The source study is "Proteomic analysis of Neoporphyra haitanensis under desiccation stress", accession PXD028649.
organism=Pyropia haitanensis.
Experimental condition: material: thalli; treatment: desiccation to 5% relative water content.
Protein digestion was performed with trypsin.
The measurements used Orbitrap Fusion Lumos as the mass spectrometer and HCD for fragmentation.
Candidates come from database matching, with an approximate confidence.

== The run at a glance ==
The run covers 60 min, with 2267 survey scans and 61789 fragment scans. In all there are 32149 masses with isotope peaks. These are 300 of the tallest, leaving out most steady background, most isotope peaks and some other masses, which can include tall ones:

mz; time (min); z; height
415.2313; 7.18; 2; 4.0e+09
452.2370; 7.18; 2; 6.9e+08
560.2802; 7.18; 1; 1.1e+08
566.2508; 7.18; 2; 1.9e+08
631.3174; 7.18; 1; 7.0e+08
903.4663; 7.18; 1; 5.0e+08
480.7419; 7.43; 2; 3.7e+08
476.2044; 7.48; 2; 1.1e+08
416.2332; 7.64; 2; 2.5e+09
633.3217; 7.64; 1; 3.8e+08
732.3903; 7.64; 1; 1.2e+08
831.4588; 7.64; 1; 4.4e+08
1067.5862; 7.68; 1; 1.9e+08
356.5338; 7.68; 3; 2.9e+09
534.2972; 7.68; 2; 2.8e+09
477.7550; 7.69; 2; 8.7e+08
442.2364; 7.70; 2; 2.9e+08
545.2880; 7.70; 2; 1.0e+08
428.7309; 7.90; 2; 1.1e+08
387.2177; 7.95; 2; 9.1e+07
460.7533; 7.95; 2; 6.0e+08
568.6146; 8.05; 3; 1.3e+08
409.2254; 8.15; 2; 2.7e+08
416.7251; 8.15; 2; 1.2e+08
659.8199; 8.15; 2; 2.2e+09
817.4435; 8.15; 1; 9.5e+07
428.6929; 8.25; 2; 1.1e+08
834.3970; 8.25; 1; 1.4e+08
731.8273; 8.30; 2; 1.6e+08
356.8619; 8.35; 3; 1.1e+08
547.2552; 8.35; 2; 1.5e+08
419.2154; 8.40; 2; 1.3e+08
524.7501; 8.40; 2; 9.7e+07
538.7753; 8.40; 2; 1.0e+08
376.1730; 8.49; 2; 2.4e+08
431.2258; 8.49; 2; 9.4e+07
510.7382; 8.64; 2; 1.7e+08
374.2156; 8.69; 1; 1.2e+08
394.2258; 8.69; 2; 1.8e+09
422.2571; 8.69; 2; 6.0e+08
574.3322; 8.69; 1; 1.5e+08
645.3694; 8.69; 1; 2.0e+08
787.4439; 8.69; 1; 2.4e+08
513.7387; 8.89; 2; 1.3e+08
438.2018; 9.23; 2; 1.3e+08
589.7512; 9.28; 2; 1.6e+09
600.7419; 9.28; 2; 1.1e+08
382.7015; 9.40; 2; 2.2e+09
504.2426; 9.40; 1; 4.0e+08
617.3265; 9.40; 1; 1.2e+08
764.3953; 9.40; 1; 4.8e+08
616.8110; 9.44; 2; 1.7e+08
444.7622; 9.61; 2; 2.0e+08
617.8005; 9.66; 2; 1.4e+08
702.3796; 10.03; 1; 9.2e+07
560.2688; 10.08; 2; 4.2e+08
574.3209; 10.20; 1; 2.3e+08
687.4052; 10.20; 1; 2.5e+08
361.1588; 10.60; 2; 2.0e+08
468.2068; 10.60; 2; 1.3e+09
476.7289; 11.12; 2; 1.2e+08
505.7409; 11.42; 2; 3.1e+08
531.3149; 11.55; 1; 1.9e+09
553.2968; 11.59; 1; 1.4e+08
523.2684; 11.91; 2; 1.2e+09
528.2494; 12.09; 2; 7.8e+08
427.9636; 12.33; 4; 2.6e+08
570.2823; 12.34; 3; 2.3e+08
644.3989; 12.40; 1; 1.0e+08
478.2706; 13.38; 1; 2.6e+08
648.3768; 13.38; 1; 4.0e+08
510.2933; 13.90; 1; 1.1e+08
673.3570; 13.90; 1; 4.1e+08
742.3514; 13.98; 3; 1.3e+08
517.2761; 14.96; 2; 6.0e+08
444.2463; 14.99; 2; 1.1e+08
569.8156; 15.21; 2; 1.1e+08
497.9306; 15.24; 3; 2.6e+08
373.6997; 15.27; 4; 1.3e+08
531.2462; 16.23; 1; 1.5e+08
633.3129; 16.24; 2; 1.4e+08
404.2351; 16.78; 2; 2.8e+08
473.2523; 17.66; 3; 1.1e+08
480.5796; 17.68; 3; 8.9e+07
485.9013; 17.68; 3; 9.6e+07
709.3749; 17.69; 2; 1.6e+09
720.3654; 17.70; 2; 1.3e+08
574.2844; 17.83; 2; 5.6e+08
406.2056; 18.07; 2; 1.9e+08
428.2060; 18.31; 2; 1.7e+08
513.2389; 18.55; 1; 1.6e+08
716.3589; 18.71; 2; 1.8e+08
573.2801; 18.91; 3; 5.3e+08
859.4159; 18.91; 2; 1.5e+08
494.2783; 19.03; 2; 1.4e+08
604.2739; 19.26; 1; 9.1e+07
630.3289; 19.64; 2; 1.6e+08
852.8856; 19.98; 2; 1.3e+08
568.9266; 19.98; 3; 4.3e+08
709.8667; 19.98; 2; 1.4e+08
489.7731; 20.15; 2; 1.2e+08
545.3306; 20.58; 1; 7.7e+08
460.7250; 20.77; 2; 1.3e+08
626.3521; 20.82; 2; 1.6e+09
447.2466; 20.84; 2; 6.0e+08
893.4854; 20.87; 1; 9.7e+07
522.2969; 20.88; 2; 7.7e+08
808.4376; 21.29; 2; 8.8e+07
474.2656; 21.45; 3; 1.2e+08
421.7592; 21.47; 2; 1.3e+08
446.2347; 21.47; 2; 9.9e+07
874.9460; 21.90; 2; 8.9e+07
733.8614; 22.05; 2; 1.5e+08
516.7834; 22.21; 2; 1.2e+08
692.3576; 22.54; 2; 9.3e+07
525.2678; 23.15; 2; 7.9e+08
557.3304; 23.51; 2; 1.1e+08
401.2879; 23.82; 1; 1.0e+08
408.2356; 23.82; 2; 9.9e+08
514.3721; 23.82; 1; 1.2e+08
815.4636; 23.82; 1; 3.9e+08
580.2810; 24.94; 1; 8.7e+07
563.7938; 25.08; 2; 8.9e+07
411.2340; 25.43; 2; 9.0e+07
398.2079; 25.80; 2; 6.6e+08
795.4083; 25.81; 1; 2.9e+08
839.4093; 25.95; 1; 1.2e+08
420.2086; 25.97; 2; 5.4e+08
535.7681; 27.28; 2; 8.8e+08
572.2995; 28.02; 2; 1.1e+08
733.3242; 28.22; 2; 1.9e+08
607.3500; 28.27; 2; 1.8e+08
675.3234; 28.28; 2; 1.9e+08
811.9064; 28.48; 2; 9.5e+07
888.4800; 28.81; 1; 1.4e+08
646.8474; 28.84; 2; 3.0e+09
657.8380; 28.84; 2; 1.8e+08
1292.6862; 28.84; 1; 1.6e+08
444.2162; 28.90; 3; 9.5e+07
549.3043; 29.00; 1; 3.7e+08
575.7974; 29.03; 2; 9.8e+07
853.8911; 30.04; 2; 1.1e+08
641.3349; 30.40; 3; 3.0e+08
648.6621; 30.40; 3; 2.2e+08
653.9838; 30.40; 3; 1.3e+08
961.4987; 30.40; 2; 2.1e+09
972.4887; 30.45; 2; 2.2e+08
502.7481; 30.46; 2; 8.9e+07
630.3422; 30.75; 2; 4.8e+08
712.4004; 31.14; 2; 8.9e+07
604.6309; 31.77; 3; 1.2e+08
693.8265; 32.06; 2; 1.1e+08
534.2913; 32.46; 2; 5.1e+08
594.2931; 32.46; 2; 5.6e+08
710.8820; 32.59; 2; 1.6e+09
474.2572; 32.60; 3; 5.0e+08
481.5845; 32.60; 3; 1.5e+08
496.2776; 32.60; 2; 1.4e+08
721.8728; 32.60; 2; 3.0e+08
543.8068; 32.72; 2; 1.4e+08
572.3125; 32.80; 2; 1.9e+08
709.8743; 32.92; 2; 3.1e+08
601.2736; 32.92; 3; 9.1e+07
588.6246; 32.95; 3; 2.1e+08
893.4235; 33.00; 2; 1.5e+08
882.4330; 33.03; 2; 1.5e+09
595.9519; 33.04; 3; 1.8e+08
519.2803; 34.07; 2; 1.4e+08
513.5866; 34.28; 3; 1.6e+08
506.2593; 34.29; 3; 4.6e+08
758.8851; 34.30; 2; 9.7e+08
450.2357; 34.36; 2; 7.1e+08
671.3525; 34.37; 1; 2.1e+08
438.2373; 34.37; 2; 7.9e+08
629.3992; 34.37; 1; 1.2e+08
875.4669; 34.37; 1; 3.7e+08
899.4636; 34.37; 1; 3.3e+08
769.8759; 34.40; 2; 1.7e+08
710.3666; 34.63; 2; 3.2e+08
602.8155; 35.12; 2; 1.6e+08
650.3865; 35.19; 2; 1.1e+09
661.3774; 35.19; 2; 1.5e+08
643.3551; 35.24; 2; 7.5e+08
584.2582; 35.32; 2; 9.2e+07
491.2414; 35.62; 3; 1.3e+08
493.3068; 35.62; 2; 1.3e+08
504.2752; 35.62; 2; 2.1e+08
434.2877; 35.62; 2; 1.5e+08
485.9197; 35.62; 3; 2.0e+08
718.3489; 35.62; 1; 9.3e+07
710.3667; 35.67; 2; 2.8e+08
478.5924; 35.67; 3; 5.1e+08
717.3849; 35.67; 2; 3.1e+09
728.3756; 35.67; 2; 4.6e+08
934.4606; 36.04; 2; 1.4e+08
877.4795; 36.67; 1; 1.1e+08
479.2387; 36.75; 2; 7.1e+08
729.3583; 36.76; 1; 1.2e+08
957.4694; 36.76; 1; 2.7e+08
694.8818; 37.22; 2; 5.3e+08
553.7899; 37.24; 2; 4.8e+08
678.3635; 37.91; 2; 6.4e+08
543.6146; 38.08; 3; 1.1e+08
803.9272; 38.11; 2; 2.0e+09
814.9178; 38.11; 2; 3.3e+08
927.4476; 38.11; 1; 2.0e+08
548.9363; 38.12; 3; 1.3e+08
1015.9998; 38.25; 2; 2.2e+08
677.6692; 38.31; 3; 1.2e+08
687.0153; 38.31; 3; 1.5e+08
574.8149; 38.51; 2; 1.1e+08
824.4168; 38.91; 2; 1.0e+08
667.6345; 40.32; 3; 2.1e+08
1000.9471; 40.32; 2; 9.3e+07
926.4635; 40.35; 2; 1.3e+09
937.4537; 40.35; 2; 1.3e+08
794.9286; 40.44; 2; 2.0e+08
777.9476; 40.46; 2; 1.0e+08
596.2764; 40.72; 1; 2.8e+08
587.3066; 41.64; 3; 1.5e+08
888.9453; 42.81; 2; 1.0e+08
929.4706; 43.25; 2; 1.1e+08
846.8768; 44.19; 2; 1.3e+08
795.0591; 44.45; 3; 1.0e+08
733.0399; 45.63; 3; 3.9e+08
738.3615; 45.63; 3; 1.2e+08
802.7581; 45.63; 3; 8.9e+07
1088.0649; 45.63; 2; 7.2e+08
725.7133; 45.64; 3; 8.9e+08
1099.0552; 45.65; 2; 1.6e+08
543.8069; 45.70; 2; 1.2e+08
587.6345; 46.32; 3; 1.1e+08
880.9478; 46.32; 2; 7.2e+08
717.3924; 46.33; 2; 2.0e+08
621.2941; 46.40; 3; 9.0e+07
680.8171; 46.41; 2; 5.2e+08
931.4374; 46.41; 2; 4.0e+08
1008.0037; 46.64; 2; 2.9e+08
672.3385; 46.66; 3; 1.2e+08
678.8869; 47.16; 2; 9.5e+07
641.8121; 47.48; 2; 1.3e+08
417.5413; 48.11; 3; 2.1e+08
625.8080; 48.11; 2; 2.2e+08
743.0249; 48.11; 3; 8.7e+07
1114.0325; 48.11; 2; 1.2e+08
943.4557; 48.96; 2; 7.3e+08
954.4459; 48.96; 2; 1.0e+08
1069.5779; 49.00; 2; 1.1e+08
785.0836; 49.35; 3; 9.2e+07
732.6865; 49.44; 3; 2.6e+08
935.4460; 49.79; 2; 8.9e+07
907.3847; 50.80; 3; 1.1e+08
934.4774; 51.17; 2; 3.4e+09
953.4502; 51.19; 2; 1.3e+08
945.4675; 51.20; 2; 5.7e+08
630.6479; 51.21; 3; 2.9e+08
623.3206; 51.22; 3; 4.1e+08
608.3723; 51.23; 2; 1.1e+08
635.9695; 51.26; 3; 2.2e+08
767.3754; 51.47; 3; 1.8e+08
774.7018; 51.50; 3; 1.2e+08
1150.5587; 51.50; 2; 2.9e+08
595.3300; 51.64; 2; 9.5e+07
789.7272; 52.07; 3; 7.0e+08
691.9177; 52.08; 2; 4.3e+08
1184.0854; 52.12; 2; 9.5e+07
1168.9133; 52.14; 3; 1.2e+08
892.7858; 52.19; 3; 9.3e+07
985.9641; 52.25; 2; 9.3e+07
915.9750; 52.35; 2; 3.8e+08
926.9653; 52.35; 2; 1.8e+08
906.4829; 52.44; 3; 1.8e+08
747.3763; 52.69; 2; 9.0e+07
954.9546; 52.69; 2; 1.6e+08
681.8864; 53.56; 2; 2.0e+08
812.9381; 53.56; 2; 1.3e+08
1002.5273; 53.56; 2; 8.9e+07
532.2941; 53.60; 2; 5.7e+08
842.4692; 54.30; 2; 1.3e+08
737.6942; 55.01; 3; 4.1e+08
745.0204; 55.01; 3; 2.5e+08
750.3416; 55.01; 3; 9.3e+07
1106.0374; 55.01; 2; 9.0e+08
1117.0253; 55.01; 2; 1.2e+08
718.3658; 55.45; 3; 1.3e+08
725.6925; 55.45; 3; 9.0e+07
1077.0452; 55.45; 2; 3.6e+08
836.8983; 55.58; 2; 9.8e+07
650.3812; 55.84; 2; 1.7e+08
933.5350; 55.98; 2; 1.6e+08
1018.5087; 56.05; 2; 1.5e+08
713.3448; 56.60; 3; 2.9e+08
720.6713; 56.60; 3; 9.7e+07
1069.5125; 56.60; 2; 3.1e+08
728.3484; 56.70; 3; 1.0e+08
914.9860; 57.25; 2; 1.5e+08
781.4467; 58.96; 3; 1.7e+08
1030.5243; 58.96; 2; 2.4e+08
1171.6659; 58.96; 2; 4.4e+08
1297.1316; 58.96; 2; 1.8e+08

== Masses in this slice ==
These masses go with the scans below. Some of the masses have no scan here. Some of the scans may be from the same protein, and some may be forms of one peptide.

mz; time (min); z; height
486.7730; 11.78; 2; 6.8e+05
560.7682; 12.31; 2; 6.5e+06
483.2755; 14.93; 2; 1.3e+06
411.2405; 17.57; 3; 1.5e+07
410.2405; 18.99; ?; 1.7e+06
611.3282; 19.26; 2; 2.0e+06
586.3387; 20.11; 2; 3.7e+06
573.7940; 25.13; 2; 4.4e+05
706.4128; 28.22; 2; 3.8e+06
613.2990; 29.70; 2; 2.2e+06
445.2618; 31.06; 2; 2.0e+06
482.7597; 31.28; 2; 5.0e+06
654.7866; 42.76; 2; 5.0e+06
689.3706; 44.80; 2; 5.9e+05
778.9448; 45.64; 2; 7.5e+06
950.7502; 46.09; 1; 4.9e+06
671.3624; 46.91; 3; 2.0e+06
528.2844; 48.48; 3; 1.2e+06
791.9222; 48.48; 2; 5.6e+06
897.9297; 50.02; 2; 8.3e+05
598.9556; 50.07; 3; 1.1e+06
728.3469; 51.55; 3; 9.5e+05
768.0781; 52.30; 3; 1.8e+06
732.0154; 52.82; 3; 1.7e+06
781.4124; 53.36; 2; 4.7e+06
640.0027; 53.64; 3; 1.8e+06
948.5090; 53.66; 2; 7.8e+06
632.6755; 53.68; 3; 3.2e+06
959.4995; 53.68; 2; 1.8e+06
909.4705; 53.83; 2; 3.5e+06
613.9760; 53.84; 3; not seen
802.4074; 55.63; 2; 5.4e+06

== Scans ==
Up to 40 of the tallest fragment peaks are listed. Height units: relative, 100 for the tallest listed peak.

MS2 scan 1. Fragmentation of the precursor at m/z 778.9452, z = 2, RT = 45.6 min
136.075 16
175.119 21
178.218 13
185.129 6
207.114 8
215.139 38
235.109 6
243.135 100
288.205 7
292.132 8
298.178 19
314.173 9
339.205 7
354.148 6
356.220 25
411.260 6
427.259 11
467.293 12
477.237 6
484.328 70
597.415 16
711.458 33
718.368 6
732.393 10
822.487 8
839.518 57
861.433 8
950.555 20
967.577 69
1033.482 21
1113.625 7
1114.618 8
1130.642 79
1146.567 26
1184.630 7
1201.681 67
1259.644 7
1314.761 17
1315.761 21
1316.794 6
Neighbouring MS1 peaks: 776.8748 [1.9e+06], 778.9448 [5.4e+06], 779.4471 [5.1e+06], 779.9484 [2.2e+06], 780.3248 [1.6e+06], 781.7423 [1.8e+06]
Explained peaks: y1 +R (175.12); y2 +I (288.21); y4 +PV (484.33); y5 +L (597.42); y6 +N (711.46); y7 +Q (839.52); y8 +Q (967.58); y9 +Y (1130.64); y10 +A (1201.68); y11 +I (1314.76); b2 +LE (243.14); b3 +I (356.22); b4 +A (427.26); y7-NH3 (822.49); y8-NH3 (950.56); y9-NH3 (1113.63); a2 (215.14); int IA (185.13); int AY-CO (207.11); int AY (235.11); int YQ (292.13); int EIA (314.17); int EIAY (477.24); immonium Y (136.08); y11 iso1 (1315.76)
Peptide matches:
1) LEIAYQQNLPVIR, high
Protein: Uncharacterized protein (I4F81_005496, A0ACC3BYI8, Pyropia yezoensis)

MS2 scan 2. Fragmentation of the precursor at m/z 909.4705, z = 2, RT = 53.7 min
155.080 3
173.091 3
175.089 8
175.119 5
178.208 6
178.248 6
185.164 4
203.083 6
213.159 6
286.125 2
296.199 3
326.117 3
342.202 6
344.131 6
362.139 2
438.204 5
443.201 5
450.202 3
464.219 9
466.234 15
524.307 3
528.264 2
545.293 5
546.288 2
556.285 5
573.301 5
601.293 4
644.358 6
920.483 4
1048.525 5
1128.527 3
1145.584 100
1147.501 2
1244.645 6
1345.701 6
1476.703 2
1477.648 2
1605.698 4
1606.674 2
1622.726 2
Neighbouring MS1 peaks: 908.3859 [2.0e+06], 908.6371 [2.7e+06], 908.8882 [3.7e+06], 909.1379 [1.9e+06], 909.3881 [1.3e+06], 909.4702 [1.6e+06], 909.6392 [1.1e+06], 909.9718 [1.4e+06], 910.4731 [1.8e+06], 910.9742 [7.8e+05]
Explained peaks: y1 +R (175.12); y5 (545.29); y6 +V (644.36); y8 +FE (920.48); y10 +GA (1048.53); y11 +P (1145.58); y11++ (573.30); y12 +V (1244.65); y13 +T (1345.70); b2 +LV (213.16); b3 +E (342.20); y5-NH3 (528.26); b5-H2O (556.29); a2 (185.16); int EMT-H2O (344.13); int EMT (362.14)
Peptide matches:
1) LVEMTVPGAFEVPMAAR, high
Protein: Uncharacterized protein (I4F81_002105, A0ACC3BNM2, Pyropia yezoensis)

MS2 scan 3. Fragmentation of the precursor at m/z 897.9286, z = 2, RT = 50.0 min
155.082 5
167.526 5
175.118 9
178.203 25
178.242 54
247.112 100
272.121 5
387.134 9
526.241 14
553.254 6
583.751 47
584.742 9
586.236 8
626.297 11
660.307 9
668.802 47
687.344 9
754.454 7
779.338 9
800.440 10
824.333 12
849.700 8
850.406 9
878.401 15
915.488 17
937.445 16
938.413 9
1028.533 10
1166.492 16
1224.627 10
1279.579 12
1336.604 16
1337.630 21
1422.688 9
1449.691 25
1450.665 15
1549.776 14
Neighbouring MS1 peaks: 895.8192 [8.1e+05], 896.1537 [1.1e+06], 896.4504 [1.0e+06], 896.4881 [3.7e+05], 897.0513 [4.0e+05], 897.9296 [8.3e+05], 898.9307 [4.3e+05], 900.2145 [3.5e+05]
Explained peaks: y2 +PM (247.11); b5 (586.24); b7 +TH (824.33); b9++ +IN (526.24); b10 +D (1166.49); b10++ (583.75); b11 +I (1279.58); b12 +G (1336.60); b12++ (668.80); b13 +L (1449.69)
Peptide matches:
1) DDFAHTHINDIGLVPM, high
Protein: Ferredoxin--nitrite reductase, chloroplastic (NiR, A0AAT9H848, Pyropia yezoensis)

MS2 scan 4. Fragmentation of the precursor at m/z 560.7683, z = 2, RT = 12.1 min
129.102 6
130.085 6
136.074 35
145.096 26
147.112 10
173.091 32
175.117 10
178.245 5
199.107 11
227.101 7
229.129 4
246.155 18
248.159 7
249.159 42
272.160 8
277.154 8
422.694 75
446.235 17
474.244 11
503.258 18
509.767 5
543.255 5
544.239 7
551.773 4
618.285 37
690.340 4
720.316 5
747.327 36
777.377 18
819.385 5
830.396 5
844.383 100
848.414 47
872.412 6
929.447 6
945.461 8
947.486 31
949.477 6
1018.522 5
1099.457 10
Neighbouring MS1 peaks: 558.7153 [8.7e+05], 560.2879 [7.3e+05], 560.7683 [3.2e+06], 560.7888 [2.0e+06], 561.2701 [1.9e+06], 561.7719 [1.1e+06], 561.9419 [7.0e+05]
Explained peaks: y1 +R (175.12); y6 (747.33); y7 +P (844.38); y7++ (422.69); b2 +YL (277.15); b4 +PE (503.26); b5 +D (618.29); a2 (249.16); int PE-CO (199.11); int PE (227.10); immonium Y (136.07)
Peptide matches:
1) YLPEDAQER, high
Protein: Ferredoxin--nitrite reductase, chloroplastic (NiR, A0AAT9H848, Pyropia yezoensis)

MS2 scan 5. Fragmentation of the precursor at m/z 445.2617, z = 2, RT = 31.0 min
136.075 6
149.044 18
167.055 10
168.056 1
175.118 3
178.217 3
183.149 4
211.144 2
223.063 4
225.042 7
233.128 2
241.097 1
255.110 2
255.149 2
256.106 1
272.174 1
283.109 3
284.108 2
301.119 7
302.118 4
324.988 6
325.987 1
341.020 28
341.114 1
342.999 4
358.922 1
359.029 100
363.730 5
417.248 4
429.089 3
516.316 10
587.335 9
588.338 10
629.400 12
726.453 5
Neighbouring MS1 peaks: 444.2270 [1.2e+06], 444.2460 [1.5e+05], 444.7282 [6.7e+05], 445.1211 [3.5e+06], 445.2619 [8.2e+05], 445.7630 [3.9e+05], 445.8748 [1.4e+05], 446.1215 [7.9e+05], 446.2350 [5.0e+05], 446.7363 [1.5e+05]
Explained peaks: y1 +R (175.12); y3 +LE (417.25); y4 +V (516.32); y5 +L (629.40); y6 +P (726.45); y6++ (363.73); a2 (233.13); immonium Y (136.08)
Peptide matches:
1) YPLVLER, high
Protein: Uncharacterized protein (I4F81_008259, A0ACC3C6Z7, Pyropia yezoensis)

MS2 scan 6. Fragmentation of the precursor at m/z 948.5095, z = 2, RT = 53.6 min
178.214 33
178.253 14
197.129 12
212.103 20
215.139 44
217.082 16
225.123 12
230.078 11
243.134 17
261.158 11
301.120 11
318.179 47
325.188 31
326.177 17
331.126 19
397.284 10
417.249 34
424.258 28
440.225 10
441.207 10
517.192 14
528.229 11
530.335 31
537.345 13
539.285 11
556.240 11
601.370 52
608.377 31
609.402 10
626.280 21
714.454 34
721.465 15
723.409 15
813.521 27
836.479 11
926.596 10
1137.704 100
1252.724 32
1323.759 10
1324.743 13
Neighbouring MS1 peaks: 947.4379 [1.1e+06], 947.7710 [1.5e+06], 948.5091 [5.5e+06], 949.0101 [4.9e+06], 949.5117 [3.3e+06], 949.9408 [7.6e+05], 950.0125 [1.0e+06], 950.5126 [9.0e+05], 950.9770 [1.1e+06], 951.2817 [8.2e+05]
Explained peaks: y2 +NK (261.16); y3 +G (318.18); y4 +V (417.25); y5 +L (530.34); y6 +A (601.37); y7 +I (714.45); y8 +V (813.52); y9 +I (926.60); y11 +PN (1137.70); y12 +D (1252.72); y13 +A (1323.76); b2 +EL (243.13); b2-H2O (225.12); b3-H2O (326.18); b6-H2O (626.28); a2 (215.14); int PN (212.10); int TD (217.08); int DN (230.08); int PNI (325.19); int TDN (331.13); int IVIA (397.28); int PNIV (424.26); int PNIVI (537.35); int PNIVIA (608.38)
Peptide matches:
1) ELTDNADPNIVIALVGNK, high
Protein: Uncharacterized protein (I4F81_011293, A0ACC3CFD5, Pyropia yezoensis)

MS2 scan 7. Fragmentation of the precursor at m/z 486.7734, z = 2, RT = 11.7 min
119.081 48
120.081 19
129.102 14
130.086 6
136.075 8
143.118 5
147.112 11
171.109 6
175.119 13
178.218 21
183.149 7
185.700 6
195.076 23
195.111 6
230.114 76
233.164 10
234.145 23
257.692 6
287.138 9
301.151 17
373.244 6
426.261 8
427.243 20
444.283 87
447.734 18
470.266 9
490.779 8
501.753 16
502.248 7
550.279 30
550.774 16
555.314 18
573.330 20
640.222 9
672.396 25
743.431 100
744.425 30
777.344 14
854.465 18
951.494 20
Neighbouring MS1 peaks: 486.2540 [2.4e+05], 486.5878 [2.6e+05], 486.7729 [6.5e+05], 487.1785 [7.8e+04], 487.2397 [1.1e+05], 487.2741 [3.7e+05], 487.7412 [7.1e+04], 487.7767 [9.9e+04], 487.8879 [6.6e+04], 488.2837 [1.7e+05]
Explained peaks: y1 +K (147.11); y2 +S (234.15); y4 +PL (444.28); y5 +E (573.33); y6 +V (672.40); y7 +A (743.43); b2 +TQ (230.11); b3 +A (301.15); y1-H2O (129.10); y1-NH3 (130.09); y5-H2O (555.31); y8-NH3 (854.47); y8-H2O++ (427.24)
Peptide matches:
1) TQAVEPLSK, high
Protein: Uncharacterized protein (I4F81_000807, A0ACC3BJS5, Pyropia yezoensis)

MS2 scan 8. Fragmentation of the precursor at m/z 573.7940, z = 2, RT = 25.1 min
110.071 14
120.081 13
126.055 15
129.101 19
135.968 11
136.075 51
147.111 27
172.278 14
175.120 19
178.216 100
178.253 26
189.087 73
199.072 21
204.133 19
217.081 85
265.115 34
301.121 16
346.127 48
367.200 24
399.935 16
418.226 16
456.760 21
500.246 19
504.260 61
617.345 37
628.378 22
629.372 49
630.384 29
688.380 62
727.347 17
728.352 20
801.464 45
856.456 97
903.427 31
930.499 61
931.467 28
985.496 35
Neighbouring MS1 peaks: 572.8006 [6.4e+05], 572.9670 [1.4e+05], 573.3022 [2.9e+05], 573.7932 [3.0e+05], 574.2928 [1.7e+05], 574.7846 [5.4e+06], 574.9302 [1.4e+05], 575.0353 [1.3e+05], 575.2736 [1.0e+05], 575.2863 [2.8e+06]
Explained peaks: none
Peptide matches: unidentified

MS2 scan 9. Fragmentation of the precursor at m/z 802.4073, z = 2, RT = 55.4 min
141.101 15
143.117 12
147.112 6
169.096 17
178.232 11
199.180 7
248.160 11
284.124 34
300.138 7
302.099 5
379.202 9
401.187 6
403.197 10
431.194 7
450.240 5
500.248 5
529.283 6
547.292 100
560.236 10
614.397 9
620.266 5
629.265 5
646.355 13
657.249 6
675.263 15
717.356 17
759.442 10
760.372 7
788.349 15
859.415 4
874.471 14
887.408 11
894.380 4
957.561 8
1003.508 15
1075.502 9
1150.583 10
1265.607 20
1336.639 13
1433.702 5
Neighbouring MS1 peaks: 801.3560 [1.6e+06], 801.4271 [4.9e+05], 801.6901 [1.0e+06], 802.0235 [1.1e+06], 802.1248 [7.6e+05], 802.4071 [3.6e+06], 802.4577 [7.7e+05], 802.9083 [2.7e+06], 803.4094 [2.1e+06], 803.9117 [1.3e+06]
Explained peaks: y1 +K (147.11); y2 +T (248.16); y3 +M (379.20); y4 +A (450.24); y5 +P (547.29); y6 +V (646.36); y7 +L (759.44); y8 +D (874.47); y9 +E (1003.51); y10 +F (1150.58); y11 +D (1265.61); y12 +A (1336.64); y13 +P (1433.70); y13++ (717.36); y5-H2O (529.28); a2 (143.12); int PA-CO (141.10); int PA (169.10); int PAD (284.12); int PAM (300.14); int PAMT (401.19); int PADF (431.19); int PADFE (560.24); int PADFED (675.26)
Peptide matches:
1) GIPADFEDLVPAMTK, high
Protein: Ferredoxin--nitrite reductase, chloroplastic (NiR, A0AAT9H848, Pyropia yezoensis)

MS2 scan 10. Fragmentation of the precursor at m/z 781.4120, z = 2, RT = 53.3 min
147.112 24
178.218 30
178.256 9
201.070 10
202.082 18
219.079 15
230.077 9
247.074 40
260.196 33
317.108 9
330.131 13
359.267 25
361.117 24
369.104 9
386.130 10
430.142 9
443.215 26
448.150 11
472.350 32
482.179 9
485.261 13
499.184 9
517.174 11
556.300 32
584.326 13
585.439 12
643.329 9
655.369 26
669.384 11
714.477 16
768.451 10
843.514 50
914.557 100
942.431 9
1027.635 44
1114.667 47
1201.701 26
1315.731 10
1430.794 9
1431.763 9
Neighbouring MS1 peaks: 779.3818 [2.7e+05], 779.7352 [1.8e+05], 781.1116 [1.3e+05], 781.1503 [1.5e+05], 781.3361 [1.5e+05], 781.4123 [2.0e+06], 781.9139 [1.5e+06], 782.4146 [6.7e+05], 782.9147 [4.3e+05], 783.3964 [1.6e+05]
Explained peaks: y1 +K (147.11); y2 +I (260.20); y3 +V (359.27); y4 +L (472.35); y5 +I (585.44); y6 +E (714.48); y7 +E (843.51); y8 +A (914.56); y9 +L (1027.64); y10 +S (1114.67); y11 +S (1201.70); y12 +N (1315.73); y13 +D (1430.79); b2 +MD (247.07); b3 +N (361.12); b4 +S (448.15); b4-H2O (430.14); b5-H2O (517.17); a2 (219.08); int NS (202.08); int DN (230.08); int DNS (317.11); int AEE (330.13); int LAEE (443.22); int EEIL (485.26)
Peptide matches:
1) MDNSSLAEEILVIK, high
Protein: Large ribosomal subunit protein uL29c (rpl29, M9PR79, Pyropia haitanensis)

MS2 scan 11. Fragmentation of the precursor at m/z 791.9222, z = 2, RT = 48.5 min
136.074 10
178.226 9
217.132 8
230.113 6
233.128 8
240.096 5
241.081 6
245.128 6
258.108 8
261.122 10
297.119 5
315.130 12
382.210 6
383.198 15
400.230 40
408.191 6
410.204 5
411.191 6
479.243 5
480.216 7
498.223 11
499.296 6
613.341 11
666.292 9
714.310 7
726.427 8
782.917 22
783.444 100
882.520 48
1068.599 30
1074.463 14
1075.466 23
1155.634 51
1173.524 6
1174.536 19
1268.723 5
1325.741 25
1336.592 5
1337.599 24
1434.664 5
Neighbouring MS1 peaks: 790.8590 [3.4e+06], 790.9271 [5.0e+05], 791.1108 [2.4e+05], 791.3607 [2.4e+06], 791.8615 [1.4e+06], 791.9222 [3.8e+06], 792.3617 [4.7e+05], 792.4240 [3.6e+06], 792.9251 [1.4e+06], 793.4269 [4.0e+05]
Explained peaks: y4 (400.23); y5 +V (499.30); y6 +N (613.34); y7 +L (726.43); y8 +G (783.44); y9 +V (882.52); y10 +W (1068.60); y11 +S (1155.63); y12 +L (1268.72); y13 +G (1325.74); b2 +QE (258.11); b3 +G (315.13); y4-NH3 (383.20); b2-H2O (240.10); b2-NH3 (241.08); b3-H2O (297.12); b4-H2O (410.20); b4-NH3 (411.19); b5-NH3 (498.22); a2 (230.11); prec-H2O++ (782.92); int NVPA (382.21)
Peptide matches:
1) QEGLSWVGLNVPAGR, high
Protein: Ferredoxin--nitrite reductase, chloroplastic (NiR, A0AAT9H848, Pyropia yezoensis)

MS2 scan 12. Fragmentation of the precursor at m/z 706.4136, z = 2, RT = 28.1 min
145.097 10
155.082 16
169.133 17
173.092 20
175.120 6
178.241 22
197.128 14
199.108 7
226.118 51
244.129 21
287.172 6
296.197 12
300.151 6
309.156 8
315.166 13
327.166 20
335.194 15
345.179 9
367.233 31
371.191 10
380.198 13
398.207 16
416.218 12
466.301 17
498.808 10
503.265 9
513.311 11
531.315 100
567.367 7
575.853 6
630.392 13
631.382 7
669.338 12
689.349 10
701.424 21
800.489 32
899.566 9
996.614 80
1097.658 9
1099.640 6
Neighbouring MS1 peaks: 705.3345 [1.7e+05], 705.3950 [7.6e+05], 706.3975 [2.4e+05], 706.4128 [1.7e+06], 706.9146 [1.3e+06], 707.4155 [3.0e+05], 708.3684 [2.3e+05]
Explained peaks: y3 +STK (335.19); y5 +PV (531.32); y6 +V (630.39); y7 +A (701.42); y8 +V (800.49); y9 +V (899.57); y10 +P (996.61); y10++ (498.81); y11 +T (1097.66); b2 +AT (173.09); b3 +A (244.13); b4 +A (315.17); b5 +T (416.22); y5-H2O (513.31); y12-H2O++ (575.85); b2-H2O (155.08); b3-H2O (226.12); b5-H2O (398.21); a2 (145.10); a4 (287.17); int PV-CO (169.13); int PV (197.13); int TP (199.11); int PVV (296.20); int TAAT (345.18); int PVVA (367.23); int PVVAV (466.30)
Peptide matches:
1) ATAATPVVAVPVSTK, high
Protein: Uncharacterized protein (I4F81_002567, A0ACC3BPY5, Pyropia yezoensis)

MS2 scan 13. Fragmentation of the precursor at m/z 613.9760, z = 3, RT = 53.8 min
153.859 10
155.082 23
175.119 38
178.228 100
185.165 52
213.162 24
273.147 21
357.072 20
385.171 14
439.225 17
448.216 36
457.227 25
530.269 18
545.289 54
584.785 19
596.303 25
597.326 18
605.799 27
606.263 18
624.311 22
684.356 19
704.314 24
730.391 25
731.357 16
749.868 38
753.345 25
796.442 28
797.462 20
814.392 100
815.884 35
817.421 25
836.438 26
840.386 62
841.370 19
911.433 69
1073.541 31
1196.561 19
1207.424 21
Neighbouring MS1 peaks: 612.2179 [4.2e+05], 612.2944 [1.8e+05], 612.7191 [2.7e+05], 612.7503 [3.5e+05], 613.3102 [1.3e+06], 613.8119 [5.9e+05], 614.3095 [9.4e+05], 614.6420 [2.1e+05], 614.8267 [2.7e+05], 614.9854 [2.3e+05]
Explained peaks: y1 +R (175.12); y5 (545.29); y5++ (273.15); y14++ (749.87); y15++ +E (814.39); b2 +LV (213.16); b11 (1196.56); a2 (185.17)
Peptide matches:
1) LVEMTVPGAFEVPMAAR with a sodium ion in place of a proton (+21.982 Da) (unlocalised), low
Protein: Uncharacterized protein (I4F81_002105, A0ACC3BNM2, Pyropia yezoensis), if the peptide is right

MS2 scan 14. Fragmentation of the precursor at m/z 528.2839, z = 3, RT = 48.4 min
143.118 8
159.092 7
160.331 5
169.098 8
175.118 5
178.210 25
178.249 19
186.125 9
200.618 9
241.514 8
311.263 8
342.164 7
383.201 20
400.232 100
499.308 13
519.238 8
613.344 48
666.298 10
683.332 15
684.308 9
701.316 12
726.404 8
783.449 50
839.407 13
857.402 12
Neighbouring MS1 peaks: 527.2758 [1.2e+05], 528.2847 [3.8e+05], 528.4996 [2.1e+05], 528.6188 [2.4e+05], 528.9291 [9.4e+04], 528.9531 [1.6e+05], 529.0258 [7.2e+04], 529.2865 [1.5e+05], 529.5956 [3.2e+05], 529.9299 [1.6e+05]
The same neutral mass as scan 11, at another charge and at about the same time. Shared peaks include scan 11's y4, y5, y6 and y8.
Explained peaks: y1 +R (175.12); y4 +PAG (400.23); y4++ (200.62); y5 +V (499.31); y6 +N (613.34); y8 +GL (783.45); b6 (701.32); b8 +VG (857.40); y4-NH3 (383.20); b6-NH3 (684.31); b8-H2O (839.41); int PA (169.10); immonium W (159.09)
Peptide matches:
1) QEGLSWVGLNVPAGR, high
Protein: Ferredoxin--nitrite reductase, chloroplastic (NiR, A0AAT9H848, Pyropia yezoensis)

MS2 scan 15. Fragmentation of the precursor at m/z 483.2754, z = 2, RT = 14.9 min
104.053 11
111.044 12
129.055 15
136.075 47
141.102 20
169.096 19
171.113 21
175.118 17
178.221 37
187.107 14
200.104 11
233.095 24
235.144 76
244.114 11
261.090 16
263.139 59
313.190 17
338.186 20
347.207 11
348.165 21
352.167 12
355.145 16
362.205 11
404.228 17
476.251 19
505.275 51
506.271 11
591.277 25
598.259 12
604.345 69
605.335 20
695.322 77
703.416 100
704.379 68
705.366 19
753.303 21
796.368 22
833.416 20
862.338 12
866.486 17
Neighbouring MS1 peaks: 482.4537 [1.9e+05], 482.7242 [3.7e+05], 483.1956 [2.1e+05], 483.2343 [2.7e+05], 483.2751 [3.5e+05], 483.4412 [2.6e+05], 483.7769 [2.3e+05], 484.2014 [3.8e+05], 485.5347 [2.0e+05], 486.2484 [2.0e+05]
Explained peaks: y1 +R (175.12); y3 +AT (347.21); y4 +G (404.23); y5 +T (505.28); y6 +V (604.35); y7 +V (703.42); y8 +Y (866.49); b2 +VY (263.14); b3 +V (362.21); a2 (235.14); immonium Y (136.08)
Peptide matches:
1) VYVVTGATR, high
Protein: Uncharacterized protein (I4F81_002562, A0ACC3BQE4, Pyropia yezoensis)

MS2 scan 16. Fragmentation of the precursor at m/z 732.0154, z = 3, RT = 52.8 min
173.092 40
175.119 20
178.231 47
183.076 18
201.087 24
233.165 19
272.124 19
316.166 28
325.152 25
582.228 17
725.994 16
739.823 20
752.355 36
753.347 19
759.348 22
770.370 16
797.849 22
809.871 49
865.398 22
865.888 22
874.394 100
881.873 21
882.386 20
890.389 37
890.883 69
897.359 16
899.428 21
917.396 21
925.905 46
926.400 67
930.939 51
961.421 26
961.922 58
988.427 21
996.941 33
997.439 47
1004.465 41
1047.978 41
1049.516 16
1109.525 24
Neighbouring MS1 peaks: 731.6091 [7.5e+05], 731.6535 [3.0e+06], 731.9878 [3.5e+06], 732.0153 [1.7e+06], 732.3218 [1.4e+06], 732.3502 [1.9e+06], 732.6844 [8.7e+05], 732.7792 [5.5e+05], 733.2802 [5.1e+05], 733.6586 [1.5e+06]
Explained peaks: y1 +R (175.12); y6 (752.36); y10 (1109.53); y14++ (759.35); y15++ +T (809.87); y16++ +E (874.39); y17++ +I (930.94); y18++ +F (1004.47); y19++ +S (1047.98); y16-H2O++ (865.40); y16-NH3++ (865.89); b3-H2O (316.17)
Peptide matches:
1) VSFIETSALDGSNVEEAFTR with a sodium ion in place of a proton (+21.982 Da) (unlocalised), low
Protein: Uncharacterized protein (I4F81_011293, A0ACC3CFD5, Pyropia yezoensis), if the peptide is right

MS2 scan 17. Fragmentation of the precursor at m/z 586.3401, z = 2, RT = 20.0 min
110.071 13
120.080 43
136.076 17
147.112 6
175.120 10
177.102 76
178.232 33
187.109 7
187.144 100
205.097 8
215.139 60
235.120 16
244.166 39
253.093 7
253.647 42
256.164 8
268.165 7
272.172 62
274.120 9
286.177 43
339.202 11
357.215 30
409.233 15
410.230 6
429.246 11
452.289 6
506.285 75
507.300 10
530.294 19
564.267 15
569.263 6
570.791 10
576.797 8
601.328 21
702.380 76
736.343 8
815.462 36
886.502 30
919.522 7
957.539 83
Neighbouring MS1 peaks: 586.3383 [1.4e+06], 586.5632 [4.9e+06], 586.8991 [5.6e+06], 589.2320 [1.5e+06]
Explained peaks: y1 +K (147.11); y2 +P (244.17); y4 +GQ (429.25); y5 +T (530.29); y6 +A (601.33); y7 +T (702.38); y8 +I (815.46); y9 +A (886.50); y10 +A (957.54); b2 +TL (215.14); b3 +A (286.18); b4 +A (357.22); b3-H2O (268.17); b4-H2O (339.20); b5-H2O (452.29); a2 (187.14); int LAA (256.16)
Peptide matches:
1) TLAAITATGQPK, high
Protein: Uncharacterized protein (I4F81_008259, A0ACC3C6Z7, Pyropia yezoensis)

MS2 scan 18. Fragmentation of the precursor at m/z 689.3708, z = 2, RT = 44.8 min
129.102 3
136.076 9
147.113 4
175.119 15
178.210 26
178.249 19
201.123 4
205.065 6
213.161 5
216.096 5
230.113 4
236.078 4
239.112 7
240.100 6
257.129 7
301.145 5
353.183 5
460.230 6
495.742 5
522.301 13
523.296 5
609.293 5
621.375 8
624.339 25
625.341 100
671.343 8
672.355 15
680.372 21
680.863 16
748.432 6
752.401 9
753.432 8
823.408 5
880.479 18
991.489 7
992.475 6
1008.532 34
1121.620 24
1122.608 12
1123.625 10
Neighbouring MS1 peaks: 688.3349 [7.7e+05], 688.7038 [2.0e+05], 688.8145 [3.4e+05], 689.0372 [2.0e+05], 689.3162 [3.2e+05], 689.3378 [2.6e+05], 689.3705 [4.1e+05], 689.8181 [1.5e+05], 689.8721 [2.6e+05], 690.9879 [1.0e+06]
Explained peaks: y1 +R (175.12); y4 +SFI (522.30); y5 +V (621.38); y6 +M (752.40); y7 +Q (880.48); y8 +Q (1008.53); y9 +I (1121.62); y10++ +Q (625.34); b2 +QQ (257.13); y8-NH3 (991.49); b2-H2O (239.11); b2-NH3 (240.10); b3-NH3 (353.18); b5-NH3 (609.29); prec-H2O++ (680.37); prec-NH3++ (680.86)
Peptide matches:
1) QQIQQMVSFIR, high
Protein: Uncharacterized protein (I4F81_005496, A0ACC3BYI8, Pyropia yezoensis)

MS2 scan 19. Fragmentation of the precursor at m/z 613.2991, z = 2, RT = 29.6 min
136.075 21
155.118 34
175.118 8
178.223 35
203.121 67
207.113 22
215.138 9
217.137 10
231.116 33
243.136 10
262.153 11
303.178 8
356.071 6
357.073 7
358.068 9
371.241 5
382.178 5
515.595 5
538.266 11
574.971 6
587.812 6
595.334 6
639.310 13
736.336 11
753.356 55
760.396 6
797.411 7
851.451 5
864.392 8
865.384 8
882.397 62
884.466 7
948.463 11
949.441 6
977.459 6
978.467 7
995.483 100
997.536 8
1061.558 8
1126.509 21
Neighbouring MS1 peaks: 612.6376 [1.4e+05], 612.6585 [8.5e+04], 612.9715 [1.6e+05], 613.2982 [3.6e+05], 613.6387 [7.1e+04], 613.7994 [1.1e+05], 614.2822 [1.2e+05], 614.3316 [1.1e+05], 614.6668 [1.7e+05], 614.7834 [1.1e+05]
Explained peaks: y1 +R (175.12); y2 +S (262.15); y4 +FE (538.27); y5 +T (639.31); y6 +N (753.36); y7 +E (882.40); y8 +L (995.48); y9 +M (1126.51); b2 +VM (231.12); y6-NH3 (736.34); y7-H2O (864.39); y7-NH3 (865.38); y8-H2O (977.46); y8-NH3 (978.47); a2 (203.12); int LE-CO (215.14); int LE (243.14)
Peptide matches:
1) VMLENTFESR, high
Protein: Uncharacterized protein (I4F81_005496, A0ACC3BYI8, Pyropia yezoensis)

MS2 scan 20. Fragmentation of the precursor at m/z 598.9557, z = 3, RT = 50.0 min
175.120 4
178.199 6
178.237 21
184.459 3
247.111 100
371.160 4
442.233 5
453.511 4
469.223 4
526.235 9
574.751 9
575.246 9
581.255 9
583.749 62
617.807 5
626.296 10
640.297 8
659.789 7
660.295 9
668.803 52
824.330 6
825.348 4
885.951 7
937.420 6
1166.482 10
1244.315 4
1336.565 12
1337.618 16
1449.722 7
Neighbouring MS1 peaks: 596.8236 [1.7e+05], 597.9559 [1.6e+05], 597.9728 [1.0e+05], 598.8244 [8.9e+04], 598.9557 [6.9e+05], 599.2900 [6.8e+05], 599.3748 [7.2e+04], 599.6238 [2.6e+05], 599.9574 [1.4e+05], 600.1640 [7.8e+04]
Same neutral mass as scan 3, in a different charge state and at about the same time. Recurring here: that scan's b7, b9++, b10, b10++, b12++ and y2.
Explained peaks: y2 +PM (247.11); b7 (824.33); b8 +I (937.42); b9++ +N (526.24); b10 +D (1166.48); b10++ (583.75); b11++ +I (640.30); b12++ +G (668.80); b10-H2O++ (574.75); b12-H2O++ (659.79); b12-NH3++ (660.30)
Peptide matches:
1) DDFAHTHINDIGLVPM, fairly high
Protein: Ferredoxin--nitrite reductase, chloroplastic (NiR, A0AAT9H848, Pyropia yezoensis)

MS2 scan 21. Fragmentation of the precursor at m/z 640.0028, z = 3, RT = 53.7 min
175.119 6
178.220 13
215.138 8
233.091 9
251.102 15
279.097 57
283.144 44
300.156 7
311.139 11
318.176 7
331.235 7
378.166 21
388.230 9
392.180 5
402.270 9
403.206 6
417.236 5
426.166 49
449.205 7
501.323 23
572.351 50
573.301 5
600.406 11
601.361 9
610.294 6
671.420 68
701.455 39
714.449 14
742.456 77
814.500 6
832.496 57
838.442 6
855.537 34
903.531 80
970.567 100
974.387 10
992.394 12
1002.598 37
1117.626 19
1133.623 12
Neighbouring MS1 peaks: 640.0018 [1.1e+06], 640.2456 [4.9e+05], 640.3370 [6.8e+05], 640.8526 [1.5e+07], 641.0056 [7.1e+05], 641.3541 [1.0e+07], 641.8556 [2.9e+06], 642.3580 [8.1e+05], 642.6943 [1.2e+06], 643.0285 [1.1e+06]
Explained peaks: y3 +GNK (318.18); y6 +ALV (601.36); y7 +I (714.45); y16++ (838.44); b9 (992.39); b9-H2O (974.39); a2 (215.14)
Peptide matches:
1) ELTDNADPNIVIALVGNK with a sodium ion in place of a proton (+21.982 Da); the site is not settled, low
Protein: Uncharacterized protein (I4F81_011293, A0ACC3CFD5, Pyropia yezoensis), if the peptide is right

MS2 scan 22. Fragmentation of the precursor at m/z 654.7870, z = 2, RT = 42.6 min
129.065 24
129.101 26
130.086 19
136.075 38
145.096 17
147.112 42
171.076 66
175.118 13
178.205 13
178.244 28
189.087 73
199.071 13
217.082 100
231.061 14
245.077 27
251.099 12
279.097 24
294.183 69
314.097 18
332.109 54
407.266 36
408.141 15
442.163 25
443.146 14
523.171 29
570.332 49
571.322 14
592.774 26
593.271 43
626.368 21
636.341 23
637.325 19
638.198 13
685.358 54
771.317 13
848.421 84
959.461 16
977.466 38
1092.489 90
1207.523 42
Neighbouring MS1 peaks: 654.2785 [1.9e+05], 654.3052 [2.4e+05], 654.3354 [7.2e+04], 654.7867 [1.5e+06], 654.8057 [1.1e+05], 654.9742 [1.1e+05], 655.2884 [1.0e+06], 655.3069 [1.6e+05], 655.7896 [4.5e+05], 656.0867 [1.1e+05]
Explained peaks: y1 +K (147.11); y2 +F (294.18); y3 +L (407.27); y4 +Y (570.33); y5 +D (685.36); y6 +Y (848.42); y7 +E (977.47); y8 +D (1092.49); y9 +D (1207.52); b2 +TD (217.08); b3 +D (332.11); y1-H2O (129.10); y1-NH3 (130.09); y7-H2O (959.46); b2-H2O (199.07); b3-H2O (314.10); b4-H2O (443.15); a2 (189.09); int DD (231.06); int DE (245.08); int YD (279.10); int DEY (408.14); int YDY (442.16); int DDEY (523.17); immonium Y (136.08)
Peptide matches:
1) TDDEYDYLFK, high
Protein: Uncharacterized protein (I4F81_011293, A0ACC3CFD5, Pyropia yezoensis)

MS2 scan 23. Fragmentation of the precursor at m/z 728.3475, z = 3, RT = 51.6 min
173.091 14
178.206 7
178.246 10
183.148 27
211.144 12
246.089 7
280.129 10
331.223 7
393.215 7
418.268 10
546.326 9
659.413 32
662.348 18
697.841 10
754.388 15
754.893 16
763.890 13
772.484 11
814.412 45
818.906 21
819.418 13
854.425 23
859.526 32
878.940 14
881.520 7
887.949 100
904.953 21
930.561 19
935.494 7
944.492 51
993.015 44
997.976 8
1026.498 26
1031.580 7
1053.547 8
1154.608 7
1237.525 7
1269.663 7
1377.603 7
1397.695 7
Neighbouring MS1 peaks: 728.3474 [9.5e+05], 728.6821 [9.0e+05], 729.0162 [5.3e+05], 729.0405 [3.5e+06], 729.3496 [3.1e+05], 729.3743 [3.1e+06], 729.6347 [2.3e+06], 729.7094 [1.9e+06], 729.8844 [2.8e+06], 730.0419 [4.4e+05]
Explained peaks: y2 +RR (331.22); y12++ (697.84); y13++ +L (754.39); y14++ +E (818.91); y15++ +A (854.43); y16++ +T (904.95); y18++ +GE (997.98); y19++ +G (1026.50); b3 +MGG (246.09); y13++ iso1 (754.89)
Peptide matches:
1) MGGETAELMSQALAFEADRR, fairly high
Protein: Uncharacterized protein (I4F81_000807, A0ACC3BJS5, Pyropia yezoensis)

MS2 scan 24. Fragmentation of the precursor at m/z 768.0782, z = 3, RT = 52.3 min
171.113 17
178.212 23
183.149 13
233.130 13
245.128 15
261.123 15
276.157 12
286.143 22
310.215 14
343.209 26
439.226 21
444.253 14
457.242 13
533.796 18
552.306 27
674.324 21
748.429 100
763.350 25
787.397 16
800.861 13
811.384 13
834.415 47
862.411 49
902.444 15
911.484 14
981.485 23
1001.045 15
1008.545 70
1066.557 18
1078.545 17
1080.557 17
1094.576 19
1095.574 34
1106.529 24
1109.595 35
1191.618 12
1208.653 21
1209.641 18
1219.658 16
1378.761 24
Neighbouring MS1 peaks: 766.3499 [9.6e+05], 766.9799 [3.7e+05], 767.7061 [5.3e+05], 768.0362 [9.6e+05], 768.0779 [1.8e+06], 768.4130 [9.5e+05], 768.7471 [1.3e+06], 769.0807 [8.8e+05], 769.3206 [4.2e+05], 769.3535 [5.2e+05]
Explained peaks: y2 +EK (276.16); y3 +Y (439.23); y4 +L (552.31); y6 +PV (748.43); y7 +Y (911.48); y8 +P (1008.55); y9 +T (1109.60); y10 +V (1208.65); y12 +GL (1378.76); y18++ (1001.05); y19++ +M (1066.56); b2 +LG (171.11); b8 (787.40); b10 +HG (981.49); b11 +L (1094.58); b20++ (1078.55); y10-NH3 (1191.62); int PY-CO (233.13); int PY (261.12); int PVL (310.22)
Peptide matches:
1) LGMTELAAHGLVTPYPVLYEK, high
Protein: Uncharacterized protein (I4F81_004335, A0ACC3BUM4, Pyropia yezoensis)

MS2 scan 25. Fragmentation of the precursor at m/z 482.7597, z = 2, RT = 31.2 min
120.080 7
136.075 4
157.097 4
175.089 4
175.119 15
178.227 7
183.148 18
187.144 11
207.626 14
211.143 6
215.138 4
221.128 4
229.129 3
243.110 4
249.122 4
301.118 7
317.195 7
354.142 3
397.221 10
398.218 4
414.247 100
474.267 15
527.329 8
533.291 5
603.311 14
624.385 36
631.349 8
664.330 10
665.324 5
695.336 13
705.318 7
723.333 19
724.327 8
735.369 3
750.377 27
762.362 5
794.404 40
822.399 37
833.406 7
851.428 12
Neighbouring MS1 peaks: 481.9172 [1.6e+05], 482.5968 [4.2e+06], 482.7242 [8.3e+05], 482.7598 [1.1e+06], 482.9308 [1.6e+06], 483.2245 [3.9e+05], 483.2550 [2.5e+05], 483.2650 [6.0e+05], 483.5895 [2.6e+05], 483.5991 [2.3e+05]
Explained peaks: y1 +R (175.12); y4 +GIE (474.27); y5 +E (603.31); y6 +F (750.38); y7 +T (851.43); b2 +LT (215.14); a2 (187.14); immonium F (120.08)
Peptide matches:
1) LTFEGIER, fairly high
Protein: Uncharacterized protein (I4F81_011293, A0ACC3CFD5, Pyropia yezoensis)

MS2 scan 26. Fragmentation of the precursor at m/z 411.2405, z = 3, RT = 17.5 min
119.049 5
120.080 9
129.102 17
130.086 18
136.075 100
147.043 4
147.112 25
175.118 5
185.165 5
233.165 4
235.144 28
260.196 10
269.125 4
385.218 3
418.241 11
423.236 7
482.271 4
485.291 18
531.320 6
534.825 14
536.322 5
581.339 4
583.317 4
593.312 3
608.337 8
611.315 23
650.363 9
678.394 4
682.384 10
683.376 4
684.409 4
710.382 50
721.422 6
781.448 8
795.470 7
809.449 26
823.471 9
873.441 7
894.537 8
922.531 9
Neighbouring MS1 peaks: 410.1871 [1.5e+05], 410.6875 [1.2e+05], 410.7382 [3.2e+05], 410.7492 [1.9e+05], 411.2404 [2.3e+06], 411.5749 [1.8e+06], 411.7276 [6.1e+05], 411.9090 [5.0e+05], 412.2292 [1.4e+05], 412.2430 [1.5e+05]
Explained peaks: y1 +K (147.11); y2 +I (260.20); y8++ (485.29); y9++ +V (534.83); b7 (873.44); y1-H2O (129.10); y1-NH3 (130.09); a2 (235.14); int VER (385.22); int VERP (482.27); immonium Y (136.08)
Peptide matches:
1) YVERPVEVIK, high
Protein: Uncharacterized protein (I4F81_002567, A0ACC3BPY5, Pyropia yezoensis)

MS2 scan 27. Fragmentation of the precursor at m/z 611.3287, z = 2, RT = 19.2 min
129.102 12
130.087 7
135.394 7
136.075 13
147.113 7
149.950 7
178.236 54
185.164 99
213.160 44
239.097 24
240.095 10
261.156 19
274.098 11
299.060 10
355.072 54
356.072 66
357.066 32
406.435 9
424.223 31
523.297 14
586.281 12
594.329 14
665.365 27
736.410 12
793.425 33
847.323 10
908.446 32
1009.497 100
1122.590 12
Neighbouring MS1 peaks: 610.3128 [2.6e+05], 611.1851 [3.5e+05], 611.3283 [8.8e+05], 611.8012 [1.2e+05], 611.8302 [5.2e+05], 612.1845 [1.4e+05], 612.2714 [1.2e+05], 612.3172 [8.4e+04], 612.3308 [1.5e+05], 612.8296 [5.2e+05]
Explained peaks: y1 +K (147.11); y2 +N (261.16); y3 +Y (424.22); y4 +V (523.30); y5 +A (594.33); y6 +A (665.37); y7 +A (736.41); y8 +G (793.43); y9 +D (908.45); y10 +T (1009.50); y11 +I (1122.59); b2 +VI (213.16); y1-H2O (129.10); y1-NH3 (130.09); a2 (185.16); immonium Y (136.08)
Peptide matches:
1) VITDGAAAVYNK, high
Protein: Uncharacterized protein (I4F81_004335, A0ACC3BUM4, Pyropia yezoensis)

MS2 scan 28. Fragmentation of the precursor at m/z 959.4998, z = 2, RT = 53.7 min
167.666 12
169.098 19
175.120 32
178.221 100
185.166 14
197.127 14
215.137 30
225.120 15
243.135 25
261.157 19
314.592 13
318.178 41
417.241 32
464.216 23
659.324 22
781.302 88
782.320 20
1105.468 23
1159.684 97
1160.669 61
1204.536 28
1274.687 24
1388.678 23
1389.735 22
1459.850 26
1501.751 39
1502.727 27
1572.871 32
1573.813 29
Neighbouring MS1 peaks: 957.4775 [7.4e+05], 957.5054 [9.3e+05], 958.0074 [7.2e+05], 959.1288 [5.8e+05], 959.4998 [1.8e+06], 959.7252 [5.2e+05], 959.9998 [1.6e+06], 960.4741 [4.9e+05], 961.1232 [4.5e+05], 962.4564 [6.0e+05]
Against scan 6, the neutral mass is about 21.98 Da heavier. The peaks in common include that scan's b2, y2, y3 and y4. Shifted by that mass: scan 6's y12 to 1274.69.
Explained peaks: y2 +NK (261.16); y3 +G (318.18); y4 +V (417.24); y12 (1274.69); b2 +EL (243.14); b7 (781.30); b10 +PNI (1105.47); b11 +V (1204.54); b13 +IA (1388.68); b14 +L (1501.75); b2-H2O (225.12); a2 (215.14)
Peptide matches:
1) ELTDNADPNIVIALVGNK with a sodium ion in place of a proton (+21.982 Da) (unlocalised), fairly high
Protein: Uncharacterized protein (I4F81_011293, A0ACC3CFD5, Pyropia yezoensis)

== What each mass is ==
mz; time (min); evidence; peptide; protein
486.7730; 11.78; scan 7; TQAVEPLSK; Uncharacterized protein (A0ACC3BJS5)
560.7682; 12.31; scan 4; YLPEDAQER; NiR
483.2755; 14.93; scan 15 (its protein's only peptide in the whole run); VYVVTGATR; Uncharacterized protein (A0ACC3BQE4) (rests on one peptide)
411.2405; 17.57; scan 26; YVERPVEVIK; Uncharacterized protein (A0ACC3BPY5)
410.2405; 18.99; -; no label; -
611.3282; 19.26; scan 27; VITDGAAAVYNK; Uncharacterized protein (A0ACC3BUM4)
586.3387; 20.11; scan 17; TLAAITATGQPK; Uncharacterized protein (A0ACC3C6Z7)
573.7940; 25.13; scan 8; no label; -
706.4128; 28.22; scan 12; ATAATPVVAVPVSTK; Uncharacterized protein (A0ACC3BPY5)
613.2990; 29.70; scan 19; VMLENTFESR; Uncharacterized protein (A0ACC3BYI8)
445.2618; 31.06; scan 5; YPLVLER; Uncharacterized protein (A0ACC3C6Z7)
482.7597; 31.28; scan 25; LTFEGIER; Uncharacterized protein (A0ACC3CFD5)
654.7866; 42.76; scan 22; TDDEYDYLFK; Uncharacterized protein (A0ACC3CFD5)
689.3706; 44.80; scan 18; QQIQQMVSFIR; Uncharacterized protein (A0ACC3BYI8)
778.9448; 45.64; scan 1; LEIAYQQNLPVIR; Uncharacterized protein (A0ACC3BYI8)
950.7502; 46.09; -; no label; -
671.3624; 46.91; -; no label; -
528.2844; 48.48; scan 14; QEGLSWVGLNVPAGR; NiR
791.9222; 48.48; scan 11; QEGLSWVGLNVPAGR; NiR
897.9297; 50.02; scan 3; DDFAHTHINDIGLVPM; NiR
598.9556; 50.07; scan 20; DDFAHTHINDIGLVPM; NiR
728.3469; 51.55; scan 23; MGGETAELMSQALAFEADRR; Uncharacterized protein (A0ACC3BJS5)
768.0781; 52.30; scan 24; LGMTELAAHGLVTPYPVLYEK; Uncharacterized protein (A0ACC3BUM4)
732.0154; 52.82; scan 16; VSFIETSALDGSNVEEAFTR plus a sodium ion in place of a proton (+21.982 Da), site not determined (only a guess); Uncharacterized protein (A0ACC3CFD5), if the peptide is right
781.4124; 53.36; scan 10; MDNSSLAEEILVIK; rpl29
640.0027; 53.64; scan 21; ELTDNADPNIVIALVGNK with a sodium ion in place of a proton (+21.982 Da); the site is not settled (only a guess); Uncharacterized protein (A0ACC3CFD5), if the peptide is right
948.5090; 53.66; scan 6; ELTDNADPNIVIALVGNK; Uncharacterized protein (A0ACC3CFD5)
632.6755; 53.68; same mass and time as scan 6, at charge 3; ELTDNADPNIVIALVGNK; Uncharacterized protein (A0ACC3CFD5)
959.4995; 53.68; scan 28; ELTDNADPNIVIALVGNK, carrying a sodium ion in place of a proton (+21.982 Da) at an undetermined site; Uncharacterized protein (A0ACC3CFD5)
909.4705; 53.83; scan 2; LVEMTVPGAFEVPMAAR; Uncharacterized protein (A0ACC3BNM2)
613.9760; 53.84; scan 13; LVEMTVPGAFEVPMAAR plus a sodium ion in place of a proton (+21.982 Da), site not determined (only a guess); Uncharacterized protein (A0ACC3BNM2), if the peptide is right
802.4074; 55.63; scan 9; GIPADFEDLVPAMTK; NiR

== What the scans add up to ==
- Scans 1, 18 and 19: 3 peptides of Uncharacterized protein (I4F81_005496, A0ACC3BYI8, Pyropia yezoensis). These scans cover residues 8-18 and 190-212 of its 226 residues.
- Scans 3, 4, 9, 11, 14 and 20: 4 peptides of Ferredoxin--nitrite reductase, chloroplastic (NiR, A0AAT9H848, Pyropia yezoensis). These scans cover residues 71-79, 273-288, 402-416 and 572-586 of its 598 residues.
- Scans 5 and 17: 2 peptides of Uncharacterized protein (I4F81_008259, A0ACC3C6Z7, Pyropia yezoensis). These scans cover residues 91-97 and 217-228 of its 433 residues.
- Scans 6, 22, 25 and 28: 3 peptides of Uncharacterized protein (I4F81_011293, A0ACC3CFD5, Pyropia yezoensis). These scans cover residues 4-13, 97-104 and 108-125 of its 215 residues. Scans 16 and 21 may belong here too.
- Scans 7 and 23: 2 peptides of Uncharacterized protein (I4F81_000807, A0ACC3BJS5, Pyropia yezoensis). These scans cover residues 87-95 and 200-219 of its 350 residues.
- Scans 12 and 26: 2 peptides of Uncharacterized protein (I4F81_002567, A0ACC3BPY5, Pyropia yezoensis). These scans cover residues 106-120 and 173-182 of its 355 residues.
- Scans 24 and 27: 2 peptides of Uncharacterized protein (I4F81_004335, A0ACC3BUM4, Pyropia yezoensis). These scans cover residues 59-70 and 303-323 of its 379 residues.